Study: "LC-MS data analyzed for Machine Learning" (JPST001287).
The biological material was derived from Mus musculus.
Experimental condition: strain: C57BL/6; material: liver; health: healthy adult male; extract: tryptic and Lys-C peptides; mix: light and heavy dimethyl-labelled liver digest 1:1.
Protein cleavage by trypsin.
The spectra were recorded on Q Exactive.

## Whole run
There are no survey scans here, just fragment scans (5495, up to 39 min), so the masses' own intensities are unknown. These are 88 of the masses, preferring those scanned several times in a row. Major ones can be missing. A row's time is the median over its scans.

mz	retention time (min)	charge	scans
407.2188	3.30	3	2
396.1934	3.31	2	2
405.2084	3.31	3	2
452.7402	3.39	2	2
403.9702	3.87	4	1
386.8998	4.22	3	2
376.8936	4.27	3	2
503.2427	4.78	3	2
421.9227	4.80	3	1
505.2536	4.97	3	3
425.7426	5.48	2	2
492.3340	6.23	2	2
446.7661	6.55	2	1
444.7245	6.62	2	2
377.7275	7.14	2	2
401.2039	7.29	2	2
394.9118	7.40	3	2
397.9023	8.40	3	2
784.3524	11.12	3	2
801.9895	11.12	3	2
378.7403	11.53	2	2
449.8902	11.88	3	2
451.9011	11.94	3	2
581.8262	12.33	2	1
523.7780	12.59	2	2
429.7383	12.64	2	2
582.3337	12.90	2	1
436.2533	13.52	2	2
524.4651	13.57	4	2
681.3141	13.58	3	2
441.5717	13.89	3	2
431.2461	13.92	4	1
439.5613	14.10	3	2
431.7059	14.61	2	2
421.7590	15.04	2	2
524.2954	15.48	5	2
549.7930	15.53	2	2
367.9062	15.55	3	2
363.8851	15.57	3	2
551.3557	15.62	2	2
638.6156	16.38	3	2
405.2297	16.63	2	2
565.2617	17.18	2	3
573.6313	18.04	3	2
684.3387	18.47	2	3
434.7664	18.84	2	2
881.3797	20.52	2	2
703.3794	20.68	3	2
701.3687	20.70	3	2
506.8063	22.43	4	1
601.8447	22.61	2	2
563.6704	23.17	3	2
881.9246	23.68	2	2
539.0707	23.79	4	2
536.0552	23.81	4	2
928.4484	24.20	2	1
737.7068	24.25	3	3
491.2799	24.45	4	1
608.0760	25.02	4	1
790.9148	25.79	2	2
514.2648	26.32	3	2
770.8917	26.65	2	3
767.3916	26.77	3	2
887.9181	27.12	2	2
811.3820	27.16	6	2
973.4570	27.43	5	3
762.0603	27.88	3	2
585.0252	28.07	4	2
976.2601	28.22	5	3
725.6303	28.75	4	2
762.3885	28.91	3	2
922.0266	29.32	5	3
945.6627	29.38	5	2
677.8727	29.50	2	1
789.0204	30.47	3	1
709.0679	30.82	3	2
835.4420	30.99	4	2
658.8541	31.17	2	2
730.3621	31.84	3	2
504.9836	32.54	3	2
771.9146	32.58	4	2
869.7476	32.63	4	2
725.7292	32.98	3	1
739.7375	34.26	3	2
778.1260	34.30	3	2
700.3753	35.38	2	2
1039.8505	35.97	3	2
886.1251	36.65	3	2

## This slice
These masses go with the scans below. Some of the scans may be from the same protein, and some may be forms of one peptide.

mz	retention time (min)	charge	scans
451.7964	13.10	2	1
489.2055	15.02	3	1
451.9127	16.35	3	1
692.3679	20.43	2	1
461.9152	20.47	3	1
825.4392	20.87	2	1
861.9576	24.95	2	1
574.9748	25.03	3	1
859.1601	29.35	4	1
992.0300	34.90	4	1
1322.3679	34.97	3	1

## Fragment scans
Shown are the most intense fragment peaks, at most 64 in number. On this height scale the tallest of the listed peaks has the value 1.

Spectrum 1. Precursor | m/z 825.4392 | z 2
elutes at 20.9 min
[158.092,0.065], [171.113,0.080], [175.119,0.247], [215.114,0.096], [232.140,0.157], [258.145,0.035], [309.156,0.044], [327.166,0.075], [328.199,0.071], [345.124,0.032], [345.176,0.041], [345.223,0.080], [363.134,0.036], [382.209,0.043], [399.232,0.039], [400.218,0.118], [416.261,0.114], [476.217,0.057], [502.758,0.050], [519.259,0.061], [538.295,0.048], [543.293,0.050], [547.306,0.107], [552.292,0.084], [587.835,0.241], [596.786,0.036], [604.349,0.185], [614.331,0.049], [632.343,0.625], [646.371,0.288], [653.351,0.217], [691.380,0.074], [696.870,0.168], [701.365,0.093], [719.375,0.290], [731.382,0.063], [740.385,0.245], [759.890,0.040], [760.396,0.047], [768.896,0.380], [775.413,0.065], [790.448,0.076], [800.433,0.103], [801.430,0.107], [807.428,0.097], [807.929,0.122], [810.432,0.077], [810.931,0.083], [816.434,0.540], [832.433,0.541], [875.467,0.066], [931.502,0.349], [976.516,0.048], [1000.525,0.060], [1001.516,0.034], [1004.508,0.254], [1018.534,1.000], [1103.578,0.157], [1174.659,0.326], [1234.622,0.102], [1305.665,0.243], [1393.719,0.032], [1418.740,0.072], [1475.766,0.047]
Interpreted peaks:
y1-NH3 158.092
b2 171.113
y1 175.119
y2-NH3 215.114
y2 232.140
b3 258.145
b4-H2O 327.166
y3-NH3 328.199
b4 345.176
y3 345.223
int GSSM 363.134
y4-NH3 399.232
y4 416.261
b5 476.217
b10++ 502.758
y5 547.306
b11++ 552.292
y11++ 587.835
a6 604.349
b6-H2O 614.331
b6 632.343
y6 646.371
y12++ 653.351
a7 691.380
y13++ 696.870
b7-H2O 701.365
b7 719.375
y14-H2O++ 731.382
y14++ 740.385
y15-H2O++ 759.890
y15-H2O++ iso1 760.396
y15++ 768.896
y7 775.413
b8-H2O 800.433
b8-H2O iso1 801.430
precursor-H2O++ 816.434
y8 832.433
b9 875.467
y9 931.502
a10 976.516
y10-H2O 1000.525
y10-NH3 1001.516
b10 1004.508
y10 1018.534
b11 1103.578
y11 1174.659
b12 1234.622
b13 1305.665
b14 1418.740
b15 1475.766
Leading candidate: IGSSMK[Dimethyl]SVGEVMAIGR
Probability correct: 90%

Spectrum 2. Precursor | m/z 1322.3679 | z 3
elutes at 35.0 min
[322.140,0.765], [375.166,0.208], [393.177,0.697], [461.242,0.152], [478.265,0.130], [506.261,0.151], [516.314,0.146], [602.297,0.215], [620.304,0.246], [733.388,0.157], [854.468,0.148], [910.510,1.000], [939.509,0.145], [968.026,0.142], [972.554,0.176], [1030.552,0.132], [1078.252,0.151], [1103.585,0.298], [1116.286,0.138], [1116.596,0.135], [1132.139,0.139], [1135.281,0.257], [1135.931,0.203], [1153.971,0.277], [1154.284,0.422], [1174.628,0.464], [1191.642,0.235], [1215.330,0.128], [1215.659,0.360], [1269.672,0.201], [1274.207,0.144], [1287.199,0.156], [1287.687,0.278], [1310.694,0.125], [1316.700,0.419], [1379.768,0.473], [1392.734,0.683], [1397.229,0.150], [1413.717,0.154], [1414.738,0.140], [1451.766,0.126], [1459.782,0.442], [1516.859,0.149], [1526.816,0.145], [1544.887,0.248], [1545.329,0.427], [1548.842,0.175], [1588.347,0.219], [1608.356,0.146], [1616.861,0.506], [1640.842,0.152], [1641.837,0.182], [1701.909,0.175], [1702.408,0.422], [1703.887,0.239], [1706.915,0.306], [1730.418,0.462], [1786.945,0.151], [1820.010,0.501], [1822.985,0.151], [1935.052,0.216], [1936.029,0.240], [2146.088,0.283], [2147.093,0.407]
Interpreted peaks:
b3 322.140
b4-H2O 375.166
b4 393.177
y8-NH3++ 478.265
b5 506.261
y4 516.314
b7-H2O 602.297
b7 620.304
b8 733.388
y7-NH3 854.468
y16++ 910.510
y17++ 968.026
y8 972.554
y9 1103.585
y10 1174.628
y34+++ 1215.330
y34+++ iso1 1215.659
y35+++ 1269.672
y22++ 1274.207
b25++ 1287.199
precursor-NH3+++ 1316.700
y24++ 1379.768
y12 1392.734
y25++ 1459.782
y13 1548.842
y28++ 1588.347
y29-NH3++ 1608.356
y29++ 1616.861
y31++ 1701.909
y31++ iso1 1702.408
y15 1706.915
y32++ 1730.418
y33++ 1786.945
y16 1820.010
y17 1935.052
b21 2146.088
b21 iso1 2147.093
Leading candidate: SAYALGGLGSGIC[Carbamidomethyl]PNK[Dimethyl]ETLIDLGTK[Dimethyl]AFAMTNQILVER
Probability correct: 80%

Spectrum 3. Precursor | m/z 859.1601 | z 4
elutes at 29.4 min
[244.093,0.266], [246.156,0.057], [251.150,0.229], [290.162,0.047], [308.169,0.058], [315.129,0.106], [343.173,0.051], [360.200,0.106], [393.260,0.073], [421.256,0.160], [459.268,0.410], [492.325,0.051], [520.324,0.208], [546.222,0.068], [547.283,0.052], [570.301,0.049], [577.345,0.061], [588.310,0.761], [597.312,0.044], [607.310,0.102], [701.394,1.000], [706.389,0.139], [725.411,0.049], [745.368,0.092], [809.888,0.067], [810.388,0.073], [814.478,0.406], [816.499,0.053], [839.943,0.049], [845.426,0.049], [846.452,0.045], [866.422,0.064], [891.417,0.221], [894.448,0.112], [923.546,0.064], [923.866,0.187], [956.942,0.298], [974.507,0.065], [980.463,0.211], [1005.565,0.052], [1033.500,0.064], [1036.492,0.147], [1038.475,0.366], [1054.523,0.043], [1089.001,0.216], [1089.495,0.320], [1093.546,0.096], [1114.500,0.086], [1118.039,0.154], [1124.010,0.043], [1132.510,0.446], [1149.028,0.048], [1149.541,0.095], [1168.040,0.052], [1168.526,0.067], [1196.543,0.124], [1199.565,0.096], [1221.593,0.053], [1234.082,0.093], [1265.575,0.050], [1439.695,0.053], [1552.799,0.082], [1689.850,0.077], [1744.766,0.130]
Interpreted peaks:
y2 246.156
b2 251.150
b3-H2O 290.162
b3 308.169
y3-NH3 343.173
y3 360.200
a4 393.260
b4 421.256
y4 459.268
a5 492.325
b5 520.324
int PTSME 546.222
y5-H2O 570.301
b6 577.345
y5 588.310
y6 701.394
b7 706.389
y7 814.478
b15++ 845.426
b8 866.422
b9 980.463
y8 1036.492
b10 1093.546
b20++ 1118.039
y9 1199.565
b14 1552.799
b15 1689.850
y14 1744.766
Leading candidate: HLGIVGEC[Carbamidomethyl]NIQFALHPTSMEYC[Cysteinyl]IIEVNAR
Probability correct: 90%

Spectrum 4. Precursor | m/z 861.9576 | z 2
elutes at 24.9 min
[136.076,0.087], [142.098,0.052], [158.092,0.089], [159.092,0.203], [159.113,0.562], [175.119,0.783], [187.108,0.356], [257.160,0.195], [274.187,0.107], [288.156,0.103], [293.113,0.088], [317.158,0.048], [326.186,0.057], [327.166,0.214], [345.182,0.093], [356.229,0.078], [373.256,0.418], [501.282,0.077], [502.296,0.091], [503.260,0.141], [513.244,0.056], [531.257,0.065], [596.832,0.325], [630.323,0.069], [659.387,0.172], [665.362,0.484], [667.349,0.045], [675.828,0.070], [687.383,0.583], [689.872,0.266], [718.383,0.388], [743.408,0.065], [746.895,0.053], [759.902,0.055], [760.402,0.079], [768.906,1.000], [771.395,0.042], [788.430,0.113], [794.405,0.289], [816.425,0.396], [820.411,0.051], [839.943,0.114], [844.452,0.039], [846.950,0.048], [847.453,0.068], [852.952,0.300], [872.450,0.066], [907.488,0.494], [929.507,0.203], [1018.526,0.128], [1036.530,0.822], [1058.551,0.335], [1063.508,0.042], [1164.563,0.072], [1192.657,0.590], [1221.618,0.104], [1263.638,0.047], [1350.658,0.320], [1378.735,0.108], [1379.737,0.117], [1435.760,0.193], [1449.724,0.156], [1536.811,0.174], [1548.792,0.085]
Interpreted peaks:
Imm-Y 136.076
y1-NH3 158.092
Imm-W 159.092
a2 159.113
y1 175.119
b2 187.108
y2-NH3 257.160
y2 274.187
b3 288.156
int EY 293.113
b4-H2O 327.166
y3-NH3 356.229
y3 373.256
int TGWK[Dimethyl] 501.282
y4 502.296
a5 503.260
b5-H2O 513.244
b5 531.257
y9++ 596.832
a6 659.387
y5 665.362
b11++ 675.828
b6 687.383
y10++ 689.872
y11++ 718.383
y12-H2O++ 759.902
y12-H2O++ iso1 760.402
y12++ 768.906
a7 788.430
y6 794.405
b7 816.425
precursor-H2O++ 852.952
y7 907.488
b8 929.507
y8-H2O 1018.526
y8 1036.530
b9 1058.551
y9 1192.657
b10 1221.618
b11 1350.658
y10 1378.735
y10 iso1 1379.737
y11 1435.760
b12 1449.724
y12 1536.811
b13 1548.792
Leading candidate: SVTGWK[Dimethyl]EIEYEVVR
Probability correct: 90%

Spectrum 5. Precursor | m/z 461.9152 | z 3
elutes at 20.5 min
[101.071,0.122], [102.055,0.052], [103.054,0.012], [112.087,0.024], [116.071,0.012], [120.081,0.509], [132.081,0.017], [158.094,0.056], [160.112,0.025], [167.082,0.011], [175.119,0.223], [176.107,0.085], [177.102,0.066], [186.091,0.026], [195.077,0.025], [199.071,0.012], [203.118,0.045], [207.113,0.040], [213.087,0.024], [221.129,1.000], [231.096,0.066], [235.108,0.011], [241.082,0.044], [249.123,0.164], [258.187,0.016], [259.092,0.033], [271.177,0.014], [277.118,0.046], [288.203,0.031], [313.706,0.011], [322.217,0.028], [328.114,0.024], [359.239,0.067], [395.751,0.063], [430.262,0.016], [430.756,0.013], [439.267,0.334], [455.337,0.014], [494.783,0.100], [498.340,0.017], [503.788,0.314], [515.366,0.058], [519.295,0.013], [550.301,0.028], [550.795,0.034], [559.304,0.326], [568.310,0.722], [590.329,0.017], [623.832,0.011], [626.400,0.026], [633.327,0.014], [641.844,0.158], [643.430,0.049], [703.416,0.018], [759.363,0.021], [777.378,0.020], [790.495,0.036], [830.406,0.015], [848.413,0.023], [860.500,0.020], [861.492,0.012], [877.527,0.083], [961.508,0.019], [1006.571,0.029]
Interpreted peaks:
Imm-Q 101.071
Imm-E 102.055
Imm-R-NH3 112.087
Imm-F 120.081
y1-NH3 158.094
y1 175.119
int SF-CO 207.113
a2 221.129
int EE-CO 231.096
int SF 235.108
int EE-H2O 241.082
b2 249.123
y4++ 258.187
int EE 259.092
y2-NH3 271.177
int FE 277.118
y2 288.203
y5-NH3++ 313.706
y5++ 322.217
y3 359.239
y6++ 395.751
y7-H2O++ 430.262
y7-NH3++ 430.756
y7++ 439.267
y8-H2O++ 494.783
y4-NH3 498.340
y8++ 503.788
y4 515.366
int SFQK[Dimethyl] 519.295
y9-H2O++ 559.304
y9++ 568.310
y5-NH3 626.400
y10-NH3++ 633.327
y10++ 641.844
y5 643.430
y6 790.495
y7-NH3 860.500
y7 877.527
y8 1006.571
Leading candidate: TFEESFQK[Dimethyl]ALR
Probability correct: 90%

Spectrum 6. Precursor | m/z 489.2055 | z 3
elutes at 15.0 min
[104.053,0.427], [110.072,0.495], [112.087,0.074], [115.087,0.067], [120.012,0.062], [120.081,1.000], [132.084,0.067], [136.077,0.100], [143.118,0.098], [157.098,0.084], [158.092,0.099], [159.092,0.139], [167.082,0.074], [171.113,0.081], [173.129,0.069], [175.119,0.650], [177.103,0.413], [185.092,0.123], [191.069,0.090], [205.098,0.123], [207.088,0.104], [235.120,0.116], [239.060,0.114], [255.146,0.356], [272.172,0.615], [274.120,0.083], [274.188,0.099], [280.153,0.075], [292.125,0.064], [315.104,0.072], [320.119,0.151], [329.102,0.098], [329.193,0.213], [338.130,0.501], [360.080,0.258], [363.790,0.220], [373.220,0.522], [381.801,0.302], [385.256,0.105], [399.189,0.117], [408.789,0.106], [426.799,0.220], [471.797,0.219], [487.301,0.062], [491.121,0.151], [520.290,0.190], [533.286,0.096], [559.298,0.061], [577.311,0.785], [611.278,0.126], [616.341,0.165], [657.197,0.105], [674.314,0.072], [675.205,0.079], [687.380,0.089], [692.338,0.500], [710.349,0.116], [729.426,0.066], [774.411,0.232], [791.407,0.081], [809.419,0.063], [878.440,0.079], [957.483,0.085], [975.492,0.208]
Interpreted peaks:
Imm-M 104.053
Imm-H 110.072
Imm-R-NH3 112.087
Imm-F 120.081
int PS-CO 157.098
y1-NH3 158.092
int PS-H2O 167.082
y1 175.119
int GF-CO 177.103
int PS 185.092
int GF 205.098
int HP 235.120
y2-NH3 255.146
y2 272.172
y5-H2O++ 280.153
b5-H2O++ 329.102
int C[Cysteinyl]H 360.080
y3 373.220
int PSVD 399.189
b3 491.121
y4 520.290
y5-H2O 559.298
y5 577.311
b5-H2O 657.197
b5 675.205
y6 692.338
y7 791.407
y8 878.440
y9-H2O 957.483
y9 975.492
Leading candidate: MC[Cysteinyl]HPSVDGFTPR
Probability correct: 85%

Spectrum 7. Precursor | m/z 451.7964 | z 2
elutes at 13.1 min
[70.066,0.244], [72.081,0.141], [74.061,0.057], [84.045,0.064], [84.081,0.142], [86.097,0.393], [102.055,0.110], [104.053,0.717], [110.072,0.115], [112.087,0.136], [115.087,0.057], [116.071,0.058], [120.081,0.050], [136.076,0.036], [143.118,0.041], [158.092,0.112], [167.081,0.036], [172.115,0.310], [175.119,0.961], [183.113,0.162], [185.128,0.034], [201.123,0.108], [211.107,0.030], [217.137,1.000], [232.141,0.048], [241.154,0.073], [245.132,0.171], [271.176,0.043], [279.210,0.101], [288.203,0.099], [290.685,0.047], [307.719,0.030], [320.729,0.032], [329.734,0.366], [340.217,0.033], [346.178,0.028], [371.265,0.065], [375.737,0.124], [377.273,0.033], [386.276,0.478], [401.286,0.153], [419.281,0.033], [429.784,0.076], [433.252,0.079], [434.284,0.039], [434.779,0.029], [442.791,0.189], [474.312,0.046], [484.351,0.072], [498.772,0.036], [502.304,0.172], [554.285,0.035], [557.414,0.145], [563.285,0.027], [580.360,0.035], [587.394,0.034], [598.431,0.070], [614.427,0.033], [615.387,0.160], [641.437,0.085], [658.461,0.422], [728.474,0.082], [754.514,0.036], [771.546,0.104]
Interpreted peaks:
Imm-T 74.061
Imm-L/I 86.097
Imm-M 104.053
Imm-R-NH3 112.087
y1-NH3 158.092
y1 175.119
a2 217.137
b2 245.132
y2-NH3 271.176
y4++ 279.210
y2 288.203
y5-H2O++ 320.729
y5++ 329.734
b3 346.178
int LTK[Dimethyl] 371.265
y6-H2O++ 377.273
y6++ 386.276
y3 401.286
precursor-H2O++ 442.791
a4 474.312
int LTK[Dimethyl]I 484.351
b4 502.304
y4 557.414
a5 587.394
b5 615.387
y5-NH3 641.437
y5 658.461
b6 728.474
y6-NH3 754.514
y6 771.546
Leading candidate: MLTK[Dimethyl]IIR
Probability correct: 90%

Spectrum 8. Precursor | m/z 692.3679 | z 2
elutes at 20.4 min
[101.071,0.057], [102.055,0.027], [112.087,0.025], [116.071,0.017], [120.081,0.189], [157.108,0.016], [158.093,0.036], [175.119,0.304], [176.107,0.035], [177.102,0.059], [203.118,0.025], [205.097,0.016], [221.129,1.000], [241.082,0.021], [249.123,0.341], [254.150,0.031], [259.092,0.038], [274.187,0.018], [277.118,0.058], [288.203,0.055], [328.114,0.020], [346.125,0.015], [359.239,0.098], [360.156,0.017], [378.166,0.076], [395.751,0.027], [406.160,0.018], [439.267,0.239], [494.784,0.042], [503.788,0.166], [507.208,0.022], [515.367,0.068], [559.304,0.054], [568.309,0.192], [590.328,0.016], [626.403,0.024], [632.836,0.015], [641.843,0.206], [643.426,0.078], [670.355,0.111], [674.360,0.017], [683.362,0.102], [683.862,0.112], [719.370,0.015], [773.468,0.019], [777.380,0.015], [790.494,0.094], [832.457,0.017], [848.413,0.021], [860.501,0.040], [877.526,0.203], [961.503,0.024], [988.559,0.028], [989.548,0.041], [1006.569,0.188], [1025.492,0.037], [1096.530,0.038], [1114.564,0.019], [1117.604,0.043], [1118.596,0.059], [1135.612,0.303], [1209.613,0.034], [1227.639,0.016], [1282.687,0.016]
The same neutral mass as scan 5, at another charge and at about the same time. Recurring here: that scan's y6, y6++, y7, y7++, y8, y8++, y9++ and y10++.
Interpreted peaks:
Imm-Q 101.071
Imm-E 102.055
Imm-R-NH3 112.087
Imm-F 120.081
y1-H2O 157.108
y1-NH3 158.093
y1 175.119
a2 221.129
int EE-H2O 241.082
b2 249.123
int EE 259.092
int FE 277.118
y2 288.203
int EES-H2O 328.114
int EES 346.125
y3 359.239
b3-H2O 360.156
b3 378.166
y6++ 395.751
int FEE 406.160
y7++ 439.267
y8-H2O++ 494.784
y8++ 503.788
b4 507.208
y4 515.367
y9-H2O++ 559.304
y9++ 568.309
y5-NH3 626.403
y10-H2O++ 632.836
y10++ 641.843
y5 643.426
precursor-H2O++ 683.362
precursor-H2O++ iso1 683.862
y6-NH3 773.468
y6 790.494
y7-NH3 860.501
y7 877.526
y8-H2O 988.559
y8-NH3 989.548
y8 1006.569
b8 1025.492
b9 1096.530
y9-H2O 1117.604
y9 1135.612
b10 1209.613
y10 1282.687
Leading candidate: TFEESFQK[Dimethyl]ALR
Probability correct: 90%

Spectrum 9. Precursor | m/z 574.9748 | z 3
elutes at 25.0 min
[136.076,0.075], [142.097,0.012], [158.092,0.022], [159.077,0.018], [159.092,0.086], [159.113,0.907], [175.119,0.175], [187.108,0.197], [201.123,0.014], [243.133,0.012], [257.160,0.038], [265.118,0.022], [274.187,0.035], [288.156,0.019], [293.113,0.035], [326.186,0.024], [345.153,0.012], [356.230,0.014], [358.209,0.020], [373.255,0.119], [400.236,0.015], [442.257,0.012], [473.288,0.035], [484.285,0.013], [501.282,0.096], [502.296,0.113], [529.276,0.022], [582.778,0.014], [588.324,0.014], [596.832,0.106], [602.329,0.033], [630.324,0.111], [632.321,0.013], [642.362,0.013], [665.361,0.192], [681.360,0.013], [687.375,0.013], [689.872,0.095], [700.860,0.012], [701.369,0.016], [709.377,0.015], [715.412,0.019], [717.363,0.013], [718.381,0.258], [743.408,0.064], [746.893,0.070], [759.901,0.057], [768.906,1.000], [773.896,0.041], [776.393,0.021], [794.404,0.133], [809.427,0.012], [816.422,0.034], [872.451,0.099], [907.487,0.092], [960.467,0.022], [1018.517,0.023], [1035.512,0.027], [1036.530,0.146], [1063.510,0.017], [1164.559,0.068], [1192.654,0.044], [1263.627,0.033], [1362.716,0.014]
The same neutral mass as scan 4, in a different charge state and at about the same time. The peaks in common include scan 4's y6, y7, y8, y9, y9++, y10++, y11++ and y12++.
Interpreted peaks:
Imm-Y 136.076
y1-NH3 158.092
int TG 159.077
Imm-W 159.092
a2 159.113
y1 175.119
b2 187.108
int VT 201.123
int EI 243.133
y2-NH3 257.160
int EY-CO 265.118
y2 274.187
b3 288.156
int EY 293.113
int TGW 345.153
y3-NH3 356.230
y3 373.255
int GWK[Dimethyl] 400.236
y4-H2O 484.285
int TGWK[Dimethyl] 501.282
y4 502.296
int GWK[Dimethyl]E 529.276
y9-NH3++ 588.324
y9++ 596.832
y5 665.361
y10-NH3++ 681.360
y10++ 689.872
y11-H2O++ 709.377
y11++ 718.381
y12-H2O++ 759.901
y12++ 768.906
y6-H2O 776.393
y6 794.404
y13-H2O++ 809.427
b7 816.422
y7 907.487
y8-H2O 1018.517
y8 1036.530
y9 1192.654
Leading candidate: SVTGWK[Dimethyl]EIEYEVVR
Probability correct: 90%

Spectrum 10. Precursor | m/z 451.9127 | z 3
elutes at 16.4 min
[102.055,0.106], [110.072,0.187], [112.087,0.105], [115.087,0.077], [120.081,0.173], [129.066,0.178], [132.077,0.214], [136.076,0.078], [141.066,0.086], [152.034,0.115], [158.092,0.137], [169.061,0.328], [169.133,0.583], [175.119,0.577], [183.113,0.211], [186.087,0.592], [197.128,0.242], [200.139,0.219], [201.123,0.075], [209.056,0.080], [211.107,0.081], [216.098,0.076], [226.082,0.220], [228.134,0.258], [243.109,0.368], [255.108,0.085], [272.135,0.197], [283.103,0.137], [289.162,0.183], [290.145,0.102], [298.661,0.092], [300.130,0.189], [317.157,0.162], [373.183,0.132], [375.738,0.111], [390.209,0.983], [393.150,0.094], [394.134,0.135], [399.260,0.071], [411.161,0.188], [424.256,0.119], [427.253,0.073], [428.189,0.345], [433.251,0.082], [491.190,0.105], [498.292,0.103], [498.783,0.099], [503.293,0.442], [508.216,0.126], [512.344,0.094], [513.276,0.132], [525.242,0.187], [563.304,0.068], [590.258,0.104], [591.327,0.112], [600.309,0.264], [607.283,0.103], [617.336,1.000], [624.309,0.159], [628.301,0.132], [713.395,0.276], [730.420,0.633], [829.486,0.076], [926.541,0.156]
Interpreted peaks:
Imm-R-NH3 112.087
a2 158.092
b2-NH3 169.061
int PV-CO 169.133
y1 175.119
b2 186.087
int PV 197.128
int LN-CO 200.139
int TN 216.098
int LN 228.134
int QN 243.109
a3 272.135
b3-NH3 283.103
y2 289.162
b3 300.130
y3-NH3 373.183
y3 390.209
b4-NH3 411.161
int PVLN 424.256
b4 428.189
y4 503.293
b5-NH3 508.216
b5 525.242
y5-NH3 600.309
b6-NH3 607.283
y5 617.336
b6 624.309
y6-NH3 713.395
y6 730.420
y7 829.486
y8 926.541
Leading candidate: GQNQPVLNITNR
Probability correct: 99%

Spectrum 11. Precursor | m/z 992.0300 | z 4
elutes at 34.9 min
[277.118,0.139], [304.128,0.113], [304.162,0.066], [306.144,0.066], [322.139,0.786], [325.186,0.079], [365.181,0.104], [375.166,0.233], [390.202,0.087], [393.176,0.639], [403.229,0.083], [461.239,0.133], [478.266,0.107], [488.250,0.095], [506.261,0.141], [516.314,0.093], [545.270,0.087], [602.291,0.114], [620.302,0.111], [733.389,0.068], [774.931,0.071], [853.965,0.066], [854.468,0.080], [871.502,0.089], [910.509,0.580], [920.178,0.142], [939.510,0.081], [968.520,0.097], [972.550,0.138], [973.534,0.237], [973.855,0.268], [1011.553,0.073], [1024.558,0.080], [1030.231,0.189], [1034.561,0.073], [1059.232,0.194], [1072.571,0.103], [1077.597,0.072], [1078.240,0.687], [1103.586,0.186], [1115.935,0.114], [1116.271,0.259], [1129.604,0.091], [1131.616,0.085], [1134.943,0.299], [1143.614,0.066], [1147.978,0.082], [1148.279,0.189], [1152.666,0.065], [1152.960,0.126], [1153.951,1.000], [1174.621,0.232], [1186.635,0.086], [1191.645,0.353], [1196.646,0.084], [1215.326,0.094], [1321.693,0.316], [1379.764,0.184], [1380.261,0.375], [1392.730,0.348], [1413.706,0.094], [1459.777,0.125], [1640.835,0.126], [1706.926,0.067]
Interpreted peaks:
b3-H2O 304.128
y2 304.162
int AYA 306.144
b3 322.139
a4 365.181
b4-H2O 375.166
b4 393.176
y3 403.229
y8-NH3++ 478.266
b5-H2O 488.250
b5 506.261
y4 516.314
b6-H2O 545.270
b7-H2O 602.291
b7 620.302
b8 733.389
y13++ 774.931
y15++ 853.965
y7-NH3 854.468
y7 871.502
y16++ 910.509
y24+++ 920.178
y8 972.550
y18++ 1024.558
y27+++ 1030.231
y28+++ 1059.232
y29+++ 1078.240
y9 1103.586
y30+++ 1115.935
y30+++ iso1 1116.271
y31+++ 1134.943
y32+++ 1153.951
y10 1174.621
y33+++ 1191.645
y34+++ 1215.326
y11 1321.693
y24++ 1379.764
y24++ iso1 1380.261
y12 1392.730
y25++ 1459.777
y15 1706.926
Leading candidate: SAYALGGLGSGIC[Carbamidomethyl]PNK[Dimethyl]ETLIDLGTK[Dimethyl]AFAMTNQILVER
Probability correct: 85%

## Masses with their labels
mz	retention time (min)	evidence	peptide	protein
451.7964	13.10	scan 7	MLTK[Dimethyl]IIR	Cps1
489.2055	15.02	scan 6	MC[Cysteinyl]HPSVDGFTPR	Cps1
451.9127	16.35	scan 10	GQNQPVLNITNR	Cps1
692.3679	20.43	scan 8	TFEESFQK[Dimethyl]ALR	Cps1
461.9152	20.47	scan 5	TFEESFQK[Dimethyl]ALR	Cps1
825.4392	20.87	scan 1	IGSSMK[Dimethyl]SVGEVMAIGR	Cps1
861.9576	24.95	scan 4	SVTGWK[Dimethyl]EIEYEVVR	Cps1
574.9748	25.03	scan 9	SVTGWK[Dimethyl]EIEYEVVR	Cps1
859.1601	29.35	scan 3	HLGIVGEC[Carbamidomethyl]NIQFALHPTSMEYC[Cysteinyl]IIEVNAR	Cps1
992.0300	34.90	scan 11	SAYALGGLGSGIC[Carbamidomethyl]PNK[Dimethyl]ETLIDLGTK[Dimethyl]AFAMTNQILVER	Cps1
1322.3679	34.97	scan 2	SAYALGGLGSGIC[Carbamidomethyl]PNK[Dimethyl]ETLIDLGTK[Dimethyl]AFAMTNQILVER (uncertain)	Cps1, if the peptide is right

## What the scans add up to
- Scans 1, 3, 4, 5, 6, 7, 8, 9, 10 and 11: 8 peptides of Carbamoyl-phosphate synthase [ammonia], mitochondrial (Cps1, Q8C196). These scans cover residues 168-174, 317-328, 588-638, 690-718 and 788-826 of its 1500 residues. Scan 2 may belong here too.